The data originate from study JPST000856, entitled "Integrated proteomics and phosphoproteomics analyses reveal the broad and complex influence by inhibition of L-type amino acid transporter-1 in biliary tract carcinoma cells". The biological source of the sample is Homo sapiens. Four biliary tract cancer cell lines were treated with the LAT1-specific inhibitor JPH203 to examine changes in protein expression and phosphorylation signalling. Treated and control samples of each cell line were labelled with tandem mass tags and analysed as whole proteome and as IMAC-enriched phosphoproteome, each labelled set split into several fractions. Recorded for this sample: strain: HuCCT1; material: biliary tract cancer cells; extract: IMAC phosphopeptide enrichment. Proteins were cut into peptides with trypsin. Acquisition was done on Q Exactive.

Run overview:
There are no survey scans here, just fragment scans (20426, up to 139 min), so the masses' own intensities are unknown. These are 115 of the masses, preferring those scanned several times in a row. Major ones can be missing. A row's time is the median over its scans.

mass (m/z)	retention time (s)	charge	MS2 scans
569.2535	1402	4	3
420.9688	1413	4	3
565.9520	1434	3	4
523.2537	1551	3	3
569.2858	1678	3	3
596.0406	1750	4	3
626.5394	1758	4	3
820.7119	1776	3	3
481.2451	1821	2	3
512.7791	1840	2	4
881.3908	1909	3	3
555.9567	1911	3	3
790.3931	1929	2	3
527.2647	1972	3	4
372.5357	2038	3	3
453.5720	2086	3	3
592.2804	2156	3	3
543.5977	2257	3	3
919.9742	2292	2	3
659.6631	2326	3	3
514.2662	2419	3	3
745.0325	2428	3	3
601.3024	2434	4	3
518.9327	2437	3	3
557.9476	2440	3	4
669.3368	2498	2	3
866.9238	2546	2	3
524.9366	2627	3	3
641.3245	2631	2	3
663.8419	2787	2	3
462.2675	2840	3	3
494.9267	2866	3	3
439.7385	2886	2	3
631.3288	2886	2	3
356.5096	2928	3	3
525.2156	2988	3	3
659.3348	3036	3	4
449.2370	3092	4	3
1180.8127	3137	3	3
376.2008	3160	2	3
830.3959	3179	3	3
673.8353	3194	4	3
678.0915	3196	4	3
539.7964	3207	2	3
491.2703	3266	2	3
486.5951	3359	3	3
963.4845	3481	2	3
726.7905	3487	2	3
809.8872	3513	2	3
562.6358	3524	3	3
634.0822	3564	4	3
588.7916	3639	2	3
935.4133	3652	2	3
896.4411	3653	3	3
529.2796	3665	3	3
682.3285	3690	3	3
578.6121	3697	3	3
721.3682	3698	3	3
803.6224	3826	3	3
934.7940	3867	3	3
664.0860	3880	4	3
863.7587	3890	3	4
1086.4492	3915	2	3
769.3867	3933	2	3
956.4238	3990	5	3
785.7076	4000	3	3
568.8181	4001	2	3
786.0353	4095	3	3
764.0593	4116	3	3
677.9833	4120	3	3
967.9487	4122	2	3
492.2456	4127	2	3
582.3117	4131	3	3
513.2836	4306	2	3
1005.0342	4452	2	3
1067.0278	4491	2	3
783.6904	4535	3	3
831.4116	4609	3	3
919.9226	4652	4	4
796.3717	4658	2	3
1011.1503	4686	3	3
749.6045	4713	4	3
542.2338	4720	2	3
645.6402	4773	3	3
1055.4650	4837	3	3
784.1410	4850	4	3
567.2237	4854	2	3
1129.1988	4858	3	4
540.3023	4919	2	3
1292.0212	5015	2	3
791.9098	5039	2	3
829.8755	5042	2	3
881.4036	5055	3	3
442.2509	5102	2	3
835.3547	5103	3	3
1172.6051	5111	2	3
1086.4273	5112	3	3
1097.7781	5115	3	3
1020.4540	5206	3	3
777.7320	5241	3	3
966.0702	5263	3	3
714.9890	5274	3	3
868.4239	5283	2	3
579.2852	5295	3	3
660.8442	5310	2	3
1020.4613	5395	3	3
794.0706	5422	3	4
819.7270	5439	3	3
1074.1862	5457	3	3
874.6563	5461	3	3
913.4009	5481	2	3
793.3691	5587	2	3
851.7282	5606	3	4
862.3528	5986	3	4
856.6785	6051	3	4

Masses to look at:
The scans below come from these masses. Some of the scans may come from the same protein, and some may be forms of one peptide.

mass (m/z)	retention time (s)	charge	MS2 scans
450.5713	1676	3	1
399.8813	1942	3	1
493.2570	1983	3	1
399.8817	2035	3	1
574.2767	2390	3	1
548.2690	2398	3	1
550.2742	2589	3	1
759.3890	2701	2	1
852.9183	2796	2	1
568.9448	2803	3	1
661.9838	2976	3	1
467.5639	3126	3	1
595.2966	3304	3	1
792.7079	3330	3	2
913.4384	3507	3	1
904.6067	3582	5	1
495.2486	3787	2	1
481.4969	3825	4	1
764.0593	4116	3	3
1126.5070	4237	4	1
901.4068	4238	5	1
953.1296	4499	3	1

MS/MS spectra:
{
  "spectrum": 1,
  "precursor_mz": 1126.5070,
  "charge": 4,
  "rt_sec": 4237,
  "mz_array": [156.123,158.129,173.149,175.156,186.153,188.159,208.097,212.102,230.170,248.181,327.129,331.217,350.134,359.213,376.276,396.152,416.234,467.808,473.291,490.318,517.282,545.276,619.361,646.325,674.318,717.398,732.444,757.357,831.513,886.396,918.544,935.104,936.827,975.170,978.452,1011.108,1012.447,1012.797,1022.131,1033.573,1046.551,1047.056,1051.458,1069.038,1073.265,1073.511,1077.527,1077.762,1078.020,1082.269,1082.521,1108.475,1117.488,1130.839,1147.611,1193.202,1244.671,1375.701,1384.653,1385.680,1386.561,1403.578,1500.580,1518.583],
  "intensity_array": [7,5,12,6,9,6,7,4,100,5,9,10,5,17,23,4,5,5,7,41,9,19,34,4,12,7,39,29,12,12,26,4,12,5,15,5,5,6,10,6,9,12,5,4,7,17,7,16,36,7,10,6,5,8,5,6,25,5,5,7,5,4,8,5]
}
Ranked matches:
* [+229.1629]-EGEET[+79.9663]EGSEEDDK[+229.1629]ENDK[+229.1629]T[+79.9663]EEMPNDSVLENK[+229.1629], probability 45%
* [+229.1629]-EGEETEGS[+79.9663]EEDDK[+229.1629]ENDK[+229.1629]T[+79.9663]EEMPNDSVLENK[+229.1629], probability 30%
* [+229.1629]-EGEET[+79.9663]EGS[+79.9663]EEDDK[+229.1629]ENDK[+229.1629]TEEMPNDSVLENK[+229.1629], probability 25%
Protein: Nuclear autoantigenic sperm protein (NASP, P49321)
Fragment ions (top candidate):
230.17: whole tag
490.32: y2
732.44: y4
1078.02: y14-NH3++
619.36: y3
757.36: b5-H3PO4
918.54: y6
1244.67: y9
376.28: y1
545.28: b3
359.21: b1
886.40: b6-H3PO4
831.51: y5
674.32: b4
331.22: a1
327.13: int(PND)
1077.53: y14-H2O++
473.29: y2-NH3
1033.57: y7
1147.61: y8
1375.70: y10
416.23: b2
1117.49: b16-H3PO4++
1518.58: b12-H3PO4
646.33: a4
212.10: int(PN)

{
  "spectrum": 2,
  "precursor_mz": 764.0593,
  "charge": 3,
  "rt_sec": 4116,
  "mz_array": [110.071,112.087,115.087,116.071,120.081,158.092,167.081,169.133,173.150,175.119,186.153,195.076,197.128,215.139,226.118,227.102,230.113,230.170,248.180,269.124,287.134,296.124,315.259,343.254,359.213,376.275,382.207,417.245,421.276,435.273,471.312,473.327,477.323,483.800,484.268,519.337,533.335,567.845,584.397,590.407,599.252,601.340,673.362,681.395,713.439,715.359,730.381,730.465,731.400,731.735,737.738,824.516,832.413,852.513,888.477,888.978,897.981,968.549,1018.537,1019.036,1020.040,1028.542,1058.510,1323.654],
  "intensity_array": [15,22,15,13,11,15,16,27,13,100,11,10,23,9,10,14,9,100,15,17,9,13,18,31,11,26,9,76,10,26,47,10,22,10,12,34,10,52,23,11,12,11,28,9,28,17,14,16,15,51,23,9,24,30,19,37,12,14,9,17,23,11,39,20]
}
Ranked matches:
* [+229.1629]-LQLERPVSPET[+79.9663]QADLQ[+0.9840]R, probability 60%
* [+229.1629]-LQLERPVS[+79.9663]PETQADLQR at M+1, probability 25%
Protein: NHS-like protein 3 (NHSL3, Q9P206)
Fragment ions (top candidate):
175.12: y1
230.17: whole tag
417.25: y3
567.85: b8-H2O++
471.31: b2
888.98: b14-H3PO4++ iso1
343.25: b1
852.51: b5-NH3
713.44: b4
169.13: int(PV-CO)
435.27: b5++
197.13: int(PV)
584.40: b3
112.09: imm. R-NH3
1323.65: y12-H3PO4
888.48: b14-H3PO4++
315.26: a1
158.09: y1-NH3
731.40: precursor-H3PO4+++
227.10: int(PE)
533.34: b7++
483.80: b6++
287.13: y2-NH3

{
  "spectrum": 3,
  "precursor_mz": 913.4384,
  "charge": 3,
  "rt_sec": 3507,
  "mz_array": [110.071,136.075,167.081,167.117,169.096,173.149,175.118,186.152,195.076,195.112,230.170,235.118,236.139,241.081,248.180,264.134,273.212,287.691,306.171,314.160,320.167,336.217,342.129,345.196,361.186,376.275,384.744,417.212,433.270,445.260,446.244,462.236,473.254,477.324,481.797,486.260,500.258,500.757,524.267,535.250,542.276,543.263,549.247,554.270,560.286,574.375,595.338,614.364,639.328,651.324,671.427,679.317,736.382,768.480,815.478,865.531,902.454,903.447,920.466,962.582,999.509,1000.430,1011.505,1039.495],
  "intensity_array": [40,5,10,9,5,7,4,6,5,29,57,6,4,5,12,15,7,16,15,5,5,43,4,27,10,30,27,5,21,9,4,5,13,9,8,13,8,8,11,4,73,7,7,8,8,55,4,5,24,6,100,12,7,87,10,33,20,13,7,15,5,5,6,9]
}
Ranked matches:
* [+229.1629]-DQS[+79.9663]PPPS[+79.9663]PPPSYHPPPPPTK[+229.1629], probability 45%
* [+229.1629]-DQS[+79.9663]PPPSPPPS[+79.9663]YHPPPPPTK[+229.1629], probability 25%
* [+229.1629]-DQS[+79.9663]PPPSPPPSY[+79.9663]HPPPPPTK[+229.1629], probability 15%
* [+229.1629]-DQSPPPS[+79.9663]PPPS[+79.9663]YHPPPPPTK[+229.1629], probability 10%
Protein: NHS-like protein 3 (NHSL3, Q9P206)
Fragment ions (top candidate):
671.43: y4
768.48: y5
542.28: b3-H3PO4
230.17: whole tag
574.38: y3
336.22: y4++
110.07: imm. H
865.53: y6
376.28: y1
195.11: int(PP)
384.74: y5++
345.20: b1
639.33: b4-H3PO4
433.27: y6++
287.69: y3++
962.58: y7
473.25: b2
679.32: int(PPPSYH)
445.26: a2
167.12: int(PP-CO)
477.32: y2
481.80: y7++
736.38: b5-H3PO4
235.12: int(HP)
1000.43: b7-H3PO4
136.08: imm. Y

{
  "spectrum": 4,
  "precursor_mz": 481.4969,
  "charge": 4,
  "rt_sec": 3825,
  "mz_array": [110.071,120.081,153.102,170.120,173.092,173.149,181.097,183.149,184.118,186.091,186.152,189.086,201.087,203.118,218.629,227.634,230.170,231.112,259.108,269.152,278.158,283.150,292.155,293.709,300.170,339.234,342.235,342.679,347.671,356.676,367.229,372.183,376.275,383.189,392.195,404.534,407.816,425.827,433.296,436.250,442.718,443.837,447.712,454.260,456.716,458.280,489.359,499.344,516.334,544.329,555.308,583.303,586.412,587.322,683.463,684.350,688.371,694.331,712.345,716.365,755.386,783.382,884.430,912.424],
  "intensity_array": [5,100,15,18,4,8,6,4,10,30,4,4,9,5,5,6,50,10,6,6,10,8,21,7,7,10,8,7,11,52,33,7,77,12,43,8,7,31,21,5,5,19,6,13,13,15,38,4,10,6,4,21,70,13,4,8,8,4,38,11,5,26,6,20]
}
Ranked matches:
* [+229.1629]-HSEEAEFT[+79.9663]PPLK[+229.1629], probability 99%
Protein: DNA-directed RNA polymerase I subunit RPA43 (POLR1F, Q3B726)
Fragment ions:
120.08: imm. F
376.28: y1
586.41: y3
356.68: b4++
230.17: whole tag
392.20: b5++
489.36: y2
712.35: b4
367.23: b1
783.38: b5
583.30: b3
292.16: b3++
912.42: b6
456.72: b6++
454.26: b2
383.19: b5-H2O++
347.67: b4-H2O++
184.12: b1++
339.23: a1
201.09: int(EA)
283.15: b3-H2O++
684.35: a4
342.24: y4++
293.71: y3++
447.71: b6-H2O++
227.63: b2++
884.43: a6
218.63: b2-H2O++
436.25: b2-H2O
755.39: a5
110.07: imm. H
555.31: a3
173.09: int(EA-CO)
683.46: y4
694.33: b4-H2O

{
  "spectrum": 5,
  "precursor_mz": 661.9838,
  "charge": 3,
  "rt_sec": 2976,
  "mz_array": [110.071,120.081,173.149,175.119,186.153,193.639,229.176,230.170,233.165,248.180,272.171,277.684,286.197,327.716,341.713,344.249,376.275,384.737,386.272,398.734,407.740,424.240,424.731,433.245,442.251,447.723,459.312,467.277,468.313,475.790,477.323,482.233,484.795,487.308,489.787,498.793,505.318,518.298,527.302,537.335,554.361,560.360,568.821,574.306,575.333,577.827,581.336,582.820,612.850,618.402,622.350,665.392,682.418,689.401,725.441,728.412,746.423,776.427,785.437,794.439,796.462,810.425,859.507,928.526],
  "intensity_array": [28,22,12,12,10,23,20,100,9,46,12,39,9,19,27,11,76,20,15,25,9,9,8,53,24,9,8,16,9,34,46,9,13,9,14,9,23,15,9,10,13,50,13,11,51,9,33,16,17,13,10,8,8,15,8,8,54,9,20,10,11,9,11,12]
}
Ranked matches:
* [+229.1629]-RVS[+79.9663]QNS[+79.9663]LGEM[+15.9949]TK[+229.1629], probability 80%
* [+229.1629]-RVS[+79.9663]QNSLGEM[+15.9949]T[+79.9663]K[+229.1629], probability 15%
Protein: Kinase D-interacting substrate of 220 kDa (KIDINS220, Q9ULH0)
Fragment ions (top candidate):
230.17: whole tag
376.28: y1
746.42: y5-CH4SO
560.36: y3-CH4SO
477.32: y2
277.68: b3-H3PO4++
341.71: b4-H3PO4++
398.73: b5-H3PO4++
193.64: b1++
689.40: y4-CH4SO
386.27: b1
554.36: b3-H3PO4
859.51: y6-CH4SO
796.46: b5-H3PO4
447.72: b5++
482.23: b6-H3PO4++
810.43: y5
468.31: b2-NH3
459.31: y2-H2O
682.42: b4-H3PO4

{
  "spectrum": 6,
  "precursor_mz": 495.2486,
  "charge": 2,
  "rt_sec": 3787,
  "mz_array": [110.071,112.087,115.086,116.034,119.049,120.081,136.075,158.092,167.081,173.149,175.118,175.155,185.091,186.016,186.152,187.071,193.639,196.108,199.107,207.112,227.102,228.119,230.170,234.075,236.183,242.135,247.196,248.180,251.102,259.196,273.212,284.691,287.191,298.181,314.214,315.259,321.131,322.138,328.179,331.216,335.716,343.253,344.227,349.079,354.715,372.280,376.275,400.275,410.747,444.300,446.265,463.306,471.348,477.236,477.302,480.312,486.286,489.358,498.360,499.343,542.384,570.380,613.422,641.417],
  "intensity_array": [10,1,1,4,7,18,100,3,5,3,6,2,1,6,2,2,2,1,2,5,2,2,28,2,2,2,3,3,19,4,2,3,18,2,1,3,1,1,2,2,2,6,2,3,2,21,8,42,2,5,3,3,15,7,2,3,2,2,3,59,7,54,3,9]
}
Ranked matches:
* [+229.1629]-GLVAAYS[+79.9663], probability 99%
Protein: RNA-binding protein 5 (RBM5, P52756) (or a close relative)
Fragment ions:
136.08: imm. Y
499.34: b3
570.38: b4
400.28: b2
230.17: whole tag
372.28: a2
251.10: y2-H3PO4
287.19: b1
471.35: a3
641.42: b5
542.38: a4
186.02: y1
259.20: a1
349.08: y2
613.42: a5
322.14: y3-H3PO4

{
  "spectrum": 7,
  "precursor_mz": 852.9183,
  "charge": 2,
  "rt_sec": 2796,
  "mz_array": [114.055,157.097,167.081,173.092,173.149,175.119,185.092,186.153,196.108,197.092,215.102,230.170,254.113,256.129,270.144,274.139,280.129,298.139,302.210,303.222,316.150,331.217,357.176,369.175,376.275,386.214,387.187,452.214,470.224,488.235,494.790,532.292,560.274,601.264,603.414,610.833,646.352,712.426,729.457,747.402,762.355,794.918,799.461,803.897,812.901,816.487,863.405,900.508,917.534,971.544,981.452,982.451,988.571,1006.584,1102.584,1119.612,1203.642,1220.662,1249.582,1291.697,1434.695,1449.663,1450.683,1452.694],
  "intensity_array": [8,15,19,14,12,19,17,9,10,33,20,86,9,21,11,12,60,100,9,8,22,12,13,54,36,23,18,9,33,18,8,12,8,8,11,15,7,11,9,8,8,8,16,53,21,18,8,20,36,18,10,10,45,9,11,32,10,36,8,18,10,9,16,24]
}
Ranked matches:
* [+42.0106]-ATTATMATSGS[+79.9663]ARK[+229.1629], probability 80%
* [+42.0106]-ATTATMATS[+79.9663]GSARK[+229.1629], probability 10%
Protein: Eukaryotic initiation factor 4A-III (EIF4A3, P38919)
Fragment ions (top candidate):
298.14: b3-H2O
230.17: whole tag
369.18: b4-H2O
988.57: y8-H3PO4
376.28: y1
1220.66: y10-H3PO4
917.53: y7-H3PO4
470.22: b5-H2O
197.09: b2-H2O
1119.61: y9-H3PO4
316.15: b3
256.13: int(TTA-H2O)
215.10: b2
816.49: y6-H3PO4
488.24: b5
1291.70: y11-H3PO4
387.19: b4
610.83: y10-H3PO4++
173.09: int(TA)
274.14: int(TTA)
603.41: y3
729.46: y5-H3PO4
747.40: y13-H3PO4++
601.26: b6-H2O
114.06: b1
494.79: y8-H3PO4++
646.35: y11-H3PO4++

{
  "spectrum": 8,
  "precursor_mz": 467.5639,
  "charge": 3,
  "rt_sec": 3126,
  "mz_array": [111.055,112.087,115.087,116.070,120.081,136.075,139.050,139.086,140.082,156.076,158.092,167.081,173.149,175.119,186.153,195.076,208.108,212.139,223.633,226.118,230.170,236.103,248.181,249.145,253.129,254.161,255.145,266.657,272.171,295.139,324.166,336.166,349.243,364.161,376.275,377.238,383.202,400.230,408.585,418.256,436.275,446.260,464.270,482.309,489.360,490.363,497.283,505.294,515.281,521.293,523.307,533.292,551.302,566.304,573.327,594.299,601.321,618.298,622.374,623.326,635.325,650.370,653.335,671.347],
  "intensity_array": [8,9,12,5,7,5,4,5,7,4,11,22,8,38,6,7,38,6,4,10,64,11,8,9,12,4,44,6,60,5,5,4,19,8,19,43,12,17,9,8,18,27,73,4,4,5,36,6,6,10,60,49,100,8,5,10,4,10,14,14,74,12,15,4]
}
Ranked matches:
* [+229.1629]-FSSVSS[+79.9663]PQPR, probability 95%
* [+229.1629]-FSSVS[+79.9663]SPQPR, probability 5%
Protein: NHS-like protein 3 (NHSL3, Q9P206)
Fragment ions (top candidate):
551.30: b3
464.27: b2
230.17: whole tag
272.17: y2
523.31: a3
533.29: b3-H2O
255.15: y2-NH3
377.24: b1
175.12: y1
497.28: y4
446.26: b2-H2O
349.24: a1
436.28: a2
400.23: y3
653.34: y6-H3PO4
622.37: a4
383.20: y3-NH3
650.37: b4
158.09: y1-NH3
226.12: int(PQ)
112.09: imm. R-NH3
249.15: y4++
566.30: y5-H3PO4
120.08: imm. F
254.16: y2-H2O

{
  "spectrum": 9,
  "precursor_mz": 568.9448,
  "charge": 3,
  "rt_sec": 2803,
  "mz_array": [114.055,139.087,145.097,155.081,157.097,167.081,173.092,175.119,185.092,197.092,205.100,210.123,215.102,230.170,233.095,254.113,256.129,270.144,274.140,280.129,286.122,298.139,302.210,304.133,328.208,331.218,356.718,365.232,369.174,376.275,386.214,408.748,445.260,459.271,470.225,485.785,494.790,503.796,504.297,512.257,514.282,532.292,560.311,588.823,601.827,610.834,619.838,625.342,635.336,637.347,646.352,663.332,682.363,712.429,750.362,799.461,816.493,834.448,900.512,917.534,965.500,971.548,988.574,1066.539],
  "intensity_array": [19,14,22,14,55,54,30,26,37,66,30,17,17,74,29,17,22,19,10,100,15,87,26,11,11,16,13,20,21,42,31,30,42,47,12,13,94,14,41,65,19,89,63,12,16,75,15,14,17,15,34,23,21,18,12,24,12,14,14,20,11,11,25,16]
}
Ranked matches:
* [+42.0106]-ATTATMATSGS[+79.9663]ARK[+229.1629], probability 90%
* [+42.0106]-ATTATMATS[+79.9663]GSARK[+229.1629], probability 5%
Protein: Eukaryotic initiation factor 4A-III (EIF4A3, P38919)
Fragment ions (top candidate):
494.79: y8-H3PO4++
298.14: b3-H2O
610.83: y10-H3PO4++
230.17: whole tag
197.09: b2-H2O
560.31: y9-H3PO4++
459.27: y7-H3PO4++
376.28: y1
646.35: y11-H3PO4++
408.75: y6-H3PO4++
302.21: y3++
988.57: y8-H3PO4
256.13: int(TTA-H2O)
369.17: b4-H2O
917.53: y7-H3PO4
365.23: y5-H3PO4++
114.06: b1
215.10: b2
286.12: int(ATM-H2O)
470.23: b5-H2O
816.49: y6-H3PO4
304.13: int(ATM)
274.14: int(TTA)

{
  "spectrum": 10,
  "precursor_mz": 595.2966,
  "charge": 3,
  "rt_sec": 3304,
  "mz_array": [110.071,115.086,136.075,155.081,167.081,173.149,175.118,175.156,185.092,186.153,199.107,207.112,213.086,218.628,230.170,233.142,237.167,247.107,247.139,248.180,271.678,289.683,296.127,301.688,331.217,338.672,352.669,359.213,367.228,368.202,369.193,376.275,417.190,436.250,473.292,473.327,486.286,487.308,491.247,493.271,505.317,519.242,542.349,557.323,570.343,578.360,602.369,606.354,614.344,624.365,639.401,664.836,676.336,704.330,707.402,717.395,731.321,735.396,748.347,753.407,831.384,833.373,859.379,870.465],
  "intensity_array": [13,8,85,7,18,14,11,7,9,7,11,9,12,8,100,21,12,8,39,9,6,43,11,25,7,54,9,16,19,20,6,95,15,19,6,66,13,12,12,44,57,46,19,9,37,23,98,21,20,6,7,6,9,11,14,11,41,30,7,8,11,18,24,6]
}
Ranked matches:
* [+229.1629]-HS[+79.9663]GLEYADPEK[+229.1629], probability 99%
Protein: Caveolin-2 (CAV2, P51636)
Fragment ions:
230.17: whole tag
602.37: y3
376.28: y1
136.08: imm. Y
505.32: y2
493.27: b3-H3PO4
247.14: b3-H3PO4++
735.40: b5-H3PO4
301.69: y3++
606.35: b4-H3PO4
368.20: b5-H3PO4++
436.25: b2-H3PO4
367.23: b1
833.37: b5
417.19: b5++
110.07: imm. H
213.09: int(DP)
487.31: y2-H2O
704.33: b4
296.13: b3++
717.40: y4
352.67: b4++
185.09: int(DP-CO)
676.34: a4
218.63: b2-H3PO4++

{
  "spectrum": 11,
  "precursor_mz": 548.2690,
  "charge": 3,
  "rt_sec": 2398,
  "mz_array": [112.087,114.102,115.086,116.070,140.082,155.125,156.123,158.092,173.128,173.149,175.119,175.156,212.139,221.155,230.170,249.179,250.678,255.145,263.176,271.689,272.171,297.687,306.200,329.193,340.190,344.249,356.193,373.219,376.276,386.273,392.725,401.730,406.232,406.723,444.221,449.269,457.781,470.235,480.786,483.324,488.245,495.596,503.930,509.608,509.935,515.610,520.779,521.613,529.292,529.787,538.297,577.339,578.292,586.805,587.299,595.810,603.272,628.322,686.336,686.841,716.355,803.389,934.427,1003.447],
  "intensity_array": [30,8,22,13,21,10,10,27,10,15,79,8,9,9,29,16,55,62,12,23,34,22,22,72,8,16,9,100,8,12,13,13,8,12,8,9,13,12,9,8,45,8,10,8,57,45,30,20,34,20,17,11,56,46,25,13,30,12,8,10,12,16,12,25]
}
Ranked matches:
* [+229.1629]-RRS[+79.9663]MSIDDTPR, probability 99%
Protein: Dedicator of cytokinesis protein 7 (DOCK7, Q96N67)
Fragment ions:
373.22: y3
175.12: y1
255.15: y2-NH3
586.81: b8-H3PO4++
515.61: precursor-H3PO4+++
488.25: y4
272.17: y2
529.29: b7-H3PO4++
112.09: imm. R-NH3
603.27: y5
230.17: whole tag
158.09: y1-NH3
1003.45: y9-H3PO4
271.69: b2++
306.20: b3-H3PO4++
803.39: y7
263.18: b2-NH3++
470.24: y4-H2O
386.27: b1
716.36: y6
934.43: y8
356.19: y3-NH3

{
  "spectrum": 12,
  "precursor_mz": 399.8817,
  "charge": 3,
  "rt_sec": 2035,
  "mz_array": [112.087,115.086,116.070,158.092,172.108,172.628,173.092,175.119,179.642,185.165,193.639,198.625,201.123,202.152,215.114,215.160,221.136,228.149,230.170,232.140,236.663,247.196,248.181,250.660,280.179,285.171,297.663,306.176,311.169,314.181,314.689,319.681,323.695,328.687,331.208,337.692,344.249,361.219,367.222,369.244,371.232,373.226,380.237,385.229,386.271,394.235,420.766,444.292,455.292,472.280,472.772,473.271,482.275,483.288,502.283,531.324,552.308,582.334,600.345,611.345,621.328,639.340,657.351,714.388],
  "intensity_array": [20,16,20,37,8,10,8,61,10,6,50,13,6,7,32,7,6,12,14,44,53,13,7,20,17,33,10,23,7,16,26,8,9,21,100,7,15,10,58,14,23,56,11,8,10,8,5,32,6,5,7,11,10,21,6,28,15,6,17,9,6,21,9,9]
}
Ranked matches:
* [+229.1629]-RNS[+79.9663]SIVGR, probability 98%
Protein: Dedicator of cytokinesis protein 7 (DOCK7, Q96N67)
Fragment ions:
331.21: y3
175.12: y1
367.22: precursor-H3PO4+++
193.64: b1++
232.14: y2
158.09: y1-NH3
285.17: b3-H3PO4++
444.29: y4
215.11: y2-NH3
531.32: y5
483.29: b2-NH3
328.69: b4-H3PO4++
112.09: imm. R-NH3
250.66: b2++
600.35: y6-H3PO4
314.18: y3-NH3
230.17: whole tag
386.27: b1
714.39: y7-H3PO4
385.23: b5-H3PO4++
201.12: int(SI)

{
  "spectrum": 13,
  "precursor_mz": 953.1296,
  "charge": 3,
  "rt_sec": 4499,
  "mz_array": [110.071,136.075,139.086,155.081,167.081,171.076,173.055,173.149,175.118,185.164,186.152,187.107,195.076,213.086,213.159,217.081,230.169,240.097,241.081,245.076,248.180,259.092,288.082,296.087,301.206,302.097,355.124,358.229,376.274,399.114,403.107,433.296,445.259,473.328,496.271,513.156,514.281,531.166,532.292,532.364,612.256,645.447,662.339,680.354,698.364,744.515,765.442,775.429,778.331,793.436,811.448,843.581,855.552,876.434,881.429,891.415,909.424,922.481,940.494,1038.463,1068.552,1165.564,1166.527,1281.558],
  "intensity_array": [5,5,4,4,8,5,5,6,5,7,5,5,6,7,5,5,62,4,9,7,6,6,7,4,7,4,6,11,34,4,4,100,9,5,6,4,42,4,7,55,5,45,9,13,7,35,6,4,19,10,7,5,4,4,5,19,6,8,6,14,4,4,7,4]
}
Ranked matches:
* [+229.1629]-AGSS[+79.9663]PSLEQDDGDEETSVVIVGK[+229.1629], probability 98%
Protein: Serine/threonine-protein kinase/endoribonuclease IRE1 (ERN1, O75460)
Fragment ions:
433.30: y2
230.17: whole tag
532.36: y3
645.45: y4
514.28: b4-H3PO4
744.52: y5
376.27: y1
891.42: b7-H2O
778.33: b6-H2O
1038.46: b8
358.23: b2
445.26: b3
241.08: int(EE-H2O)
811.45: b7-H3PO4
301.21: b1
288.08: int(DDG)
698.36: b6-H3PO4
245.08: int(DE)
1166.53: b9
185.16: int(VI-CO)
259.09: int(EE)
909.42: b7
940.49: b8-H3PO4
187.11: int(SV)
843.58: y6
881.43: a7
612.26: b4
217.08: int(DE-CO)
173.06: int(DG)
213.16: int(VI)
403.11: int(DDGD)
1281.56: b10
1068.55: b9-H3PO4
302.10: int(GDE)

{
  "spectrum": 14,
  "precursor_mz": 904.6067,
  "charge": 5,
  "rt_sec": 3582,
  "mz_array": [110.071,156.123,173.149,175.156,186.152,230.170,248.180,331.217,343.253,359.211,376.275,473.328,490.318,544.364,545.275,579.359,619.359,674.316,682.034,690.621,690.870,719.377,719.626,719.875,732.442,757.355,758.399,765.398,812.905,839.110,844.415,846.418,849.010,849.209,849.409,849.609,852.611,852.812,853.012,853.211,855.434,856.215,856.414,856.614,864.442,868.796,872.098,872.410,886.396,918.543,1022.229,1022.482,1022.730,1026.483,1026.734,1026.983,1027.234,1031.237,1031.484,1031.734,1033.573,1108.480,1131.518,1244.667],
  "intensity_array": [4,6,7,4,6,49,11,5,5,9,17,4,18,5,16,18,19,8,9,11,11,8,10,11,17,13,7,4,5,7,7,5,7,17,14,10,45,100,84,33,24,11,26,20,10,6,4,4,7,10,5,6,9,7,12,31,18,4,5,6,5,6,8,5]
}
Ranked matches:
* [+229.1629]-EGEET[+79.9663]EGS[+79.9663]EEDDK[+229.1629]ENDK[+229.1629]TEEM[+15.9949]PNDSVLENK[+229.1629], probability 55%
* [+229.1629]-EGEET[+79.9663]EGSEEDDK[+229.1629]ENDK[+229.1629]T[+79.9663]EEM[+15.9949]PNDSVLENK[+229.1629], probability 20%
* [+229.1629]-EGEETEGS[+79.9663]EEDDK[+229.1629]ENDK[+229.1629]T[+79.9663]EEM[+15.9949]PNDSVLENK[+229.1629], probability 10%
Protein: Nuclear autoantigenic sperm protein (NASP, P49321)
Fragment ions (top candidate):
230.17: whole tag
619.36: y3
490.32: y2
732.44: y4
376.28: y1
545.28: b3
757.36: b5-H3PO4
918.54: y6
359.21: b1
674.32: b4
886.40: b6-H3PO4
331.22: a1
1033.57: y7
1244.67: y9

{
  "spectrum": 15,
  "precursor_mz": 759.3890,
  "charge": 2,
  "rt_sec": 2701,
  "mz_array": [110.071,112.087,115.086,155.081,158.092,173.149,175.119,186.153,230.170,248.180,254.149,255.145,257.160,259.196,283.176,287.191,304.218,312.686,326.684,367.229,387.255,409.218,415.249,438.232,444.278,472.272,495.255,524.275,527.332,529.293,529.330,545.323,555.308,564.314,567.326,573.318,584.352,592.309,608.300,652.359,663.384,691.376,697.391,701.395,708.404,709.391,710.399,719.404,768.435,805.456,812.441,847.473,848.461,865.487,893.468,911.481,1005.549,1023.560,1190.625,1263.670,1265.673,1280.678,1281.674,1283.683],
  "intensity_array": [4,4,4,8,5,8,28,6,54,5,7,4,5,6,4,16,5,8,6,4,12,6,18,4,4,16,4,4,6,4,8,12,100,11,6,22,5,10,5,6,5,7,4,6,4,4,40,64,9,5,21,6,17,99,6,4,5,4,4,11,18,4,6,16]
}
Ranked matches:
* [+229.1629]-GQGT[+79.9663]PPSGPGVVR, probability 99%
Protein: Histone-lysine N-methyltransferase 2B (KMT2B, Q9UMN6)
Fragment ions:
555.31: b4-H3PO4
865.49: y9
230.17: whole tag
710.40: precursor-H3PO4++
175.12: y1
415.25: b2
848.46: y9-NH3
287.19: b1
472.27: b3
387.26: a2
768.44: y8
155.08: int(GP)
254.15: int(PGV)
893.47: b8-H3PO4
847.47: y9-H2O
527.33: y5
652.36: b5-H3PO4
259.20: a1
567.33: y6-NH3
1005.55: y11-H3PO4
584.35: y6
158.09: y1-NH3
257.16: y2-NH3
444.28: a3
495.26: int(PSGPGV)
112.09: imm. R-NH3

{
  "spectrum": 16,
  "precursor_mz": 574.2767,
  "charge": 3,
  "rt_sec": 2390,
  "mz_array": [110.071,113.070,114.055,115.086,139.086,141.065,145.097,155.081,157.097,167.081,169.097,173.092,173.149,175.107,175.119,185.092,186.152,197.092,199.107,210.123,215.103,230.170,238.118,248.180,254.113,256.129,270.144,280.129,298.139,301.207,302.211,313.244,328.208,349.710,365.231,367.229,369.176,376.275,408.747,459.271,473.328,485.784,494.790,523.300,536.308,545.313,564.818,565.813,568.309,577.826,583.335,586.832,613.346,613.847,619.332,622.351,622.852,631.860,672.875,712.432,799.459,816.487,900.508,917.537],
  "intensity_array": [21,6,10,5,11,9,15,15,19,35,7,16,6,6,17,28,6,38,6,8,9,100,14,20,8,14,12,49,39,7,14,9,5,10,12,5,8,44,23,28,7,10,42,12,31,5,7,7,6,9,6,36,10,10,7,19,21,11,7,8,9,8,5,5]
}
Compared with scan 9, this peptide measures about 16.00 Da heavier. The peaks in common include scan 9's b1, b2, y1 and y3++.
Ranked matches:
* [+42.0106]-ATTATM[+15.9949]ATSGS[+79.9663]ARK[+229.1629], probability 90%
Protein: Eukaryotic initiation factor 4A-III (EIF4A3, P38919)
Fragment ions:
230.17: whole tag
376.28: y1
494.79: y8-H3PO4++
298.14: b3-H2O
197.09: b2-H2O
459.27: y7-H3PO4++
408.75: y6-H3PO4++
302.21: y3++
365.23: y5-H3PO4++
114.06: b1
215.10: b2
816.49: y6-H3PO4
369.18: b4-H2O
568.31: y9-H3PO4++
917.54: y7-H3PO4

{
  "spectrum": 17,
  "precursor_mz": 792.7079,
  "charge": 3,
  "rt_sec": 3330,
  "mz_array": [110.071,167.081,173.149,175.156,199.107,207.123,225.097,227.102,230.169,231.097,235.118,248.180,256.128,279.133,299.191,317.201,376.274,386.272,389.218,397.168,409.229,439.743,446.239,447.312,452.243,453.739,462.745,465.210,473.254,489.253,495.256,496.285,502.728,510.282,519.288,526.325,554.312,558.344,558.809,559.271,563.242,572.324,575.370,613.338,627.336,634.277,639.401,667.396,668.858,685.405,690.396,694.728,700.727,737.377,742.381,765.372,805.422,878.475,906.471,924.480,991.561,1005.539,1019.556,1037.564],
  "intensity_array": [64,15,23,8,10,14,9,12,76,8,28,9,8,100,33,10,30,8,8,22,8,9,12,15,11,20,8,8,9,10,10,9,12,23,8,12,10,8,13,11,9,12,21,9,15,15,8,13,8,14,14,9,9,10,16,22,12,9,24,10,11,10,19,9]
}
Ranked matches:
* [+229.1629]-RAS[+79.9663]HNELPHTELSSQTPY, probability 35%
Protein: Kinase D-interacting substrate of 220 kDa (KIDINS220, Q9ULH0), if the peptide is right
Fragment ions:
279.13: y2
230.17: whole tag
110.07: imm. H
906.47: b6-H3PO4
510.28: b7-H3PO4++
453.74: b6-H3PO4++
1019.56: b7-H3PO4
742.38: b11-H3PO4++
627.34: b9-H3PO4++
558.81: b8-H3PO4++
502.73: b6++
526.33: b3-H3PO4
559.27: b7++
386.27: b1
389.22: b5-H3PO4++
465.21: int(PHTE)

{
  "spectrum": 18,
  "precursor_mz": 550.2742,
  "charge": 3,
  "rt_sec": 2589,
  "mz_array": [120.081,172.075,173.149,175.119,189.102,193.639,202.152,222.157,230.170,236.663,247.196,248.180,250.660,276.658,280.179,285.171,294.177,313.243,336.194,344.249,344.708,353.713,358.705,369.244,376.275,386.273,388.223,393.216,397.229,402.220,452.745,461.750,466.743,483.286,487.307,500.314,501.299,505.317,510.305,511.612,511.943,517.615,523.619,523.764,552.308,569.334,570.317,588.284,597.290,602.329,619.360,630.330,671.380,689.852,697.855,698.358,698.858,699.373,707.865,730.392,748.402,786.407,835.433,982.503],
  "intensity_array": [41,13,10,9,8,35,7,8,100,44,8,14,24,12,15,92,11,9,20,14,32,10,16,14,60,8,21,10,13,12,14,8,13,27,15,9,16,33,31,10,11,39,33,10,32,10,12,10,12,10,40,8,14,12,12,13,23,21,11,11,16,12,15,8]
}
Ranked matches:
* [+229.1629]-RNS[+79.9663]FSENEK[+229.1629], probability 99%
Protein: Pre-mRNA-splicing factor CWC22 homolog (CWC22, Q9HCG8)
Fragment ions:
230.17: whole tag
285.17: b3-H3PO4++
376.28: y1
120.08: imm. F
619.36: y3
517.62: precursor-H3PO4+++
193.64: b1++
505.32: y2
483.29: b2-NH3
250.66: b2++
748.40: y4
358.71: b4-H3PO4++
835.43: y5
487.31: y2-H2O
466.74: b6-H3PO4++
402.22: b5-H3PO4++
730.39: y4-H2O
602.33: y3-NH3
569.33: b3-H3PO4
588.28: b8-H3PO4++
523.76: b7-H3PO4++
500.31: b2
982.50: y6
386.27: b1

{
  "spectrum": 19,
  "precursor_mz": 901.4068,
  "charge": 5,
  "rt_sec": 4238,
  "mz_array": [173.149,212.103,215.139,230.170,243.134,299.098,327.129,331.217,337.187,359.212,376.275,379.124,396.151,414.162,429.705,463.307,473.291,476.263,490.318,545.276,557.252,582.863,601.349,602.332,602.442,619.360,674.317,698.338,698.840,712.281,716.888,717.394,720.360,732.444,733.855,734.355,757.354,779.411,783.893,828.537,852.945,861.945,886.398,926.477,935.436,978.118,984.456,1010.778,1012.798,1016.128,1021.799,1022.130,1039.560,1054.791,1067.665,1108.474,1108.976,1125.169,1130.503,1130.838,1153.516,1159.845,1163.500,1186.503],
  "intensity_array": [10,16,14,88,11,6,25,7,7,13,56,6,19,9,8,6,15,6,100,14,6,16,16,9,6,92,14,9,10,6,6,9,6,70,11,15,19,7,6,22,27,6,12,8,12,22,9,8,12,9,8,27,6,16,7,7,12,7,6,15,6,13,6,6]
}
Ranked matches:
* [+229.1629]-EGEET[+79.9663]EGS[+79.9663]EEDDK[+229.1629]ENDK[+229.1629]TEEMPNDSVLENK[+229.1629], probability 35%
* [+229.1629]-EGEET[+79.9663]EGSEEDDK[+229.1629]ENDK[+229.1629]TEEMPNDS[+79.9663]VLENK[+229.1629], probability 20%
* [+229.1629]-EGEET[+79.9663]EGSEEDDK[+229.1629]ENDK[+229.1629]T[+79.9663]EEMPNDSVLENK[+229.1629], probability 15%
* [+229.1629]-EGEETEGS[+79.9663]EEDDK[+229.1629]ENDK[+229.1629]TEEMPNDS[+79.9663]VLENK[+229.1629], probability 10%
Protein: Nuclear autoantigenic sperm protein (NASP, P49321), if the peptide is right
Fragment ions (top candidate):
490.32: y2
619.36: y3
230.17: whole tag
732.44: y4
376.28: y1
327.13: int(PND)
757.35: b5-H3PO4
601.35: y3-H2O
212.10: int(PN)
473.29: y2-NH3
545.28: b3
215.14: int(LE-CO)
674.32: b4
359.21: b1
886.40: b6-H3PO4
243.13: int(LE)
717.39: int(K[+229.1629]TEE)
602.33: y3-NH3
414.16: int(PNDS)
331.22: a1

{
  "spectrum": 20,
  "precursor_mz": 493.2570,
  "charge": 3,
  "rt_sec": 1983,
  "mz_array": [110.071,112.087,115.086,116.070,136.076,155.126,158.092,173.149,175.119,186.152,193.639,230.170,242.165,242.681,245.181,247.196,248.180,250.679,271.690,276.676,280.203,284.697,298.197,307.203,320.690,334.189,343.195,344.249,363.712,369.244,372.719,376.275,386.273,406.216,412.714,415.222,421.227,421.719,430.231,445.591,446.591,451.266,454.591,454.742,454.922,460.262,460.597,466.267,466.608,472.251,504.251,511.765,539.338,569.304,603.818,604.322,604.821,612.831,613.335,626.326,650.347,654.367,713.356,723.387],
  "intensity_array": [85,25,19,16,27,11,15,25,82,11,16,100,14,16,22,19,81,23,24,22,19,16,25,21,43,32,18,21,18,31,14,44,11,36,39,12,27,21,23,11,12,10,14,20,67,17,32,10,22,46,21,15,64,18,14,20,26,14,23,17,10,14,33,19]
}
Ranked matches:
* [+229.1629]-RRDS[+79.9663]DYK[+229.1629], probability 98%
Protein: RNA-binding protein 5 (RBM5, P52756)
Fragment ions:
230.17: whole tag
539.34: y2
376.28: y1
320.69: b3-NH3++
460.60: precursor-H3PO4+++
136.08: imm. Y
421.23: b5-H3PO4++
112.09: imm. R-NH3
271.69: b2++
723.39: y4-H3PO4
363.71: b4-H3PO4++
193.64: b1++
654.37: y3
386.27: b1

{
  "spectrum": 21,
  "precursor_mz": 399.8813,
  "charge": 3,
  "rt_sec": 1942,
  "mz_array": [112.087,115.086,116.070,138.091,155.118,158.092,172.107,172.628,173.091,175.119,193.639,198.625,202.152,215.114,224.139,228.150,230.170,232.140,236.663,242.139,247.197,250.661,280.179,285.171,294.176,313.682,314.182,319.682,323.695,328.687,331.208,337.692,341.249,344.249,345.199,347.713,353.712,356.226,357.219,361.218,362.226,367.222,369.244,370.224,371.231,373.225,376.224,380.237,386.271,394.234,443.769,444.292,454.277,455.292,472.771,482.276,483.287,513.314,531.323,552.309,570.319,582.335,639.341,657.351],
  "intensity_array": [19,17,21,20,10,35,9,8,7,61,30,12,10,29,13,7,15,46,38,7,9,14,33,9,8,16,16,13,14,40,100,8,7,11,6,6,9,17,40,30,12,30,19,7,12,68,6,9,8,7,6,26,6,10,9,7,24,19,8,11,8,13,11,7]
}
Same precursor as scan 12, but 2 min earlier. A modification may sit on another residue here, which would move the fragments between the two sites. Shared peaks include scan 12's b1, b1++, b2++, y1, y2, y3 and y4.
Ranked matches:
* [+229.1629]-RNSS[+79.9663]IVGR, probability 85%
* [+229.1629]-RNS[+79.9663]SIVGR, probability 10%
Protein: Dedicator of cytokinesis protein 7 (DOCK7, Q96N67)
Fragment ions (top candidate):
331.21: y3
175.12: y1
232.14: y2
328.69: b4-H3PO4++
158.09: y1-NH3
367.22: precursor-H3PO4+++
193.64: b1++
215.11: y2-NH3
444.29: y4
483.29: b2-NH3
513.31: y5-H3PO4
112.09: imm. R-NH3
314.18: y3-NH3
230.17: whole tag
250.66: b2++
285.17: b3-H2O++
386.27: b1
294.18: b3++
570.32: b3-NH3

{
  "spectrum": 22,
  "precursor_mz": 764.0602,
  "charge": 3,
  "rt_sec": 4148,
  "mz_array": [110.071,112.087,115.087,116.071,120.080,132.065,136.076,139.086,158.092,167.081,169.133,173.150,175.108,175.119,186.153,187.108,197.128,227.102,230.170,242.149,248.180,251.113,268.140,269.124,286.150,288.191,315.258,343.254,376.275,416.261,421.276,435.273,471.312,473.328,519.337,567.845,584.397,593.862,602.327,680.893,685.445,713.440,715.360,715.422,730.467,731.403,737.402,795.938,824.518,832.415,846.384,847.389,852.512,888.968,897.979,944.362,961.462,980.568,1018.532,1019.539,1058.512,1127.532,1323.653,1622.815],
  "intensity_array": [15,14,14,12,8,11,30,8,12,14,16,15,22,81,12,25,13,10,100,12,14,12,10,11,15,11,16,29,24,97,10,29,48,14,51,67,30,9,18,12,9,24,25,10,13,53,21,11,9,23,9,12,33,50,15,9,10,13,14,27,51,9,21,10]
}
Ranked matches:
* [+229.1629]-LQLERPVSPET[+79.9663]Q[+0.9840]ADLQR, probability 80%
* [+229.1629]-LQLERPVS[+79.9663]PETQADLQR at M+1, probability 10%
Protein: NHS-like protein 3 (NHSL3, Q9P206)
Fragment ions (top candidate):
230.17: whole tag
416.26: y3
175.12: y1
567.85: b8-H2O++
731.40: precursor-H3PO4+++
888.97: b14-H3PO4++
471.31: b2
852.51: b5-NH3
584.40: b3
343.25: b1
435.27: b5++
187.11: int(VS)
713.44: b4
1323.65: y12-H3PO4
602.33: y5
315.26: a1
169.13: int(PV-CO)
286.15: y2-NH3
112.09: imm. R-NH3
197.13: int(PV)
158.09: y1-NH3
242.15: int(QL)
680.89: b10-H2O++
795.94: b12-H3PO4++
227.10: int(PE)
685.45: a4
1127.53: y10-H3PO4

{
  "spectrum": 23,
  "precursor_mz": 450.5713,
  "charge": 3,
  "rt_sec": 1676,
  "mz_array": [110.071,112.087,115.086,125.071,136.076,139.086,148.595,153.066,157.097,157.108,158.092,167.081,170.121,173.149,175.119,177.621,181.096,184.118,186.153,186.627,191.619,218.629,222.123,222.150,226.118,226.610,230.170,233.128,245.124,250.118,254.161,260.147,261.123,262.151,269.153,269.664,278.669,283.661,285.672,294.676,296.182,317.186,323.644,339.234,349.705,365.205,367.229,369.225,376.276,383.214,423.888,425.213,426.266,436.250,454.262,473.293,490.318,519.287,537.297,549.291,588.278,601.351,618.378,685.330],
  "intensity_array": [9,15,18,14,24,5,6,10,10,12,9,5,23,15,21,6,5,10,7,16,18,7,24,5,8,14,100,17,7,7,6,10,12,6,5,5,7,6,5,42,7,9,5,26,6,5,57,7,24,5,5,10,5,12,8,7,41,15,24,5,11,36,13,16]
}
Ranked matches:
* [+229.1629]-HST[+79.9663]PQNK[+229.1629], probability 90%
* [+229.1629]-HS[+79.9663]TPQNK[+229.1629], probability 10%
Protein: Deoxynucleotidyltransferase terminal-interacting protein 2 (DNTTIP2, Q5QJE6)
Fragment ions (top candidate):
230.17: whole tag
367.23: b1
490.32: y2
601.35: y3-NH3
339.23: a1
376.28: y1
537.30: b3-H3PO4
618.38: y3
436.25: b2-H2O
184.12: b1++
110.07: imm. H
454.26: b2
218.63: b2-H2O++
473.29: y2-NH3
349.71: y4-NH3++
426.27: a2
269.15: b3-H3PO4++

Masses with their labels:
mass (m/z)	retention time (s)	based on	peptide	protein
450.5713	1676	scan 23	[+229.1629]-HST[+79.9663]PQNK[+229.1629] (site uncertain)	DNTTIP2
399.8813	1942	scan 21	[+229.1629]-RNSS[+79.9663]IVGR (site uncertain)	DOCK7
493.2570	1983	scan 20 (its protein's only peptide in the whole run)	[+229.1629]-RRDS[+79.9663]DYK[+229.1629]	RBM5 (rests on one peptide)
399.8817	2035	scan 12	[+229.1629]-RNS[+79.9663]SIVGR	DOCK7
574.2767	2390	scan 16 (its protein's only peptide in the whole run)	[+42.0106]-ATTATM[+15.9949]ATSGS[+79.9663]ARK[+229.1629]	EIF4A3 (rests on one peptide)
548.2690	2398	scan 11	[+229.1629]-RRS[+79.9663]MSIDDTPR	DOCK7
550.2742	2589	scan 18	[+229.1629]-RNS[+79.9663]FSENEK[+229.1629]	CWC22
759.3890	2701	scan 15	[+229.1629]-GQGT[+79.9663]PPSGPGVVR	KMT2B
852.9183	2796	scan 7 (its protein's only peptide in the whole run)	[+42.0106]-ATTATMATSGS[+79.9663]ARK[+229.1629] (site uncertain)	EIF4A3 (rests on one peptide)
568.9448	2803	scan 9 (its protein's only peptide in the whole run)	[+42.0106]-ATTATMATSGS[+79.9663]ARK[+229.1629] (site uncertain)	EIF4A3 (rests on one peptide)
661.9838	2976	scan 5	[+229.1629]-RVS[+79.9663]QNS[+79.9663]LGEM[+15.9949]TK[+229.1629] (site uncertain)	KIDINS220
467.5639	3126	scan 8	[+229.1629]-FSSVSS[+79.9663]PQPR (site uncertain)	NHSL3
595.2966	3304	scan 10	[+229.1629]-HS[+79.9663]GLEYADPEK[+229.1629]	CAV2
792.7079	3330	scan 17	[+229.1629]-RAS[+79.9663]HNELPHTELSSQTPY (only a guess)	KIDINS220, if the peptide is right
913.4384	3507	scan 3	[+229.1629]-DQS[+79.9663]PPPS[+79.9663]PPPSYHPPPPPTK[+229.1629] (site uncertain)	NHSL3
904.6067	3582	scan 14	[+229.1629]-EGEET[+79.9663]EGS[+79.9663]EEDDK[+229.1629]ENDK[+229.1629]TEEM[+15.9949]PNDSVLENK[+229.1629] (site uncertain)	NASP
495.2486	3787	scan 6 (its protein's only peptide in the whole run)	[+229.1629]-GLVAAYS[+79.9663]	RBM5 (or a close relative) (rests on one peptide)
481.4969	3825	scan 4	[+229.1629]-HSEEAEFT[+79.9663]PPLK[+229.1629]	POLR1F
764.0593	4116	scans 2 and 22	[+229.1629]-LQLERPVSPET[+79.9663]Q[+0.9840]ADLQR (modification uncertain)	NHSL3
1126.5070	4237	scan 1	[+229.1629]-EGEET[+79.9663]EGSEEDDK[+229.1629]ENDK[+229.1629]T[+79.9663]EEMPNDSVLENK[+229.1629] (site uncertain)	NASP
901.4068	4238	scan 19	[+229.1629]-EGEET[+79.9663]EGS[+79.9663]EEDDK[+229.1629]ENDK[+229.1629]TEEMPNDSVLENK[+229.1629] (only a guess)	NASP, if the peptide is right
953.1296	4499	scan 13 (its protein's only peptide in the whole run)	[+229.1629]-AGSS[+79.9663]PSLEQDDGDEETSVVIVGK[+229.1629]	ERN1 (rests on one peptide)

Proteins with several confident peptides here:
- Scans 2, 3, 8 and 22: 3 peptides of NHS-like protein 3 (NHSL3, Q9P206). These scans cover residues 337-346, 667-686 and 922-938 of its 1035 residues.
- Scans 6 and 20: 2 peptides of RNA-binding protein 5 (RBM5, P52756). These scans cover residues 34-40 and 615-621 of its 815 residues. 1 of the peptides could also come from a close relative.
- Scans 11, 12 and 21: 2 peptides of Dedicator of cytokinesis protein 7 (DOCK7, Q96N67). These scans cover residues 178-188 and 437-444 of its 2140 residues.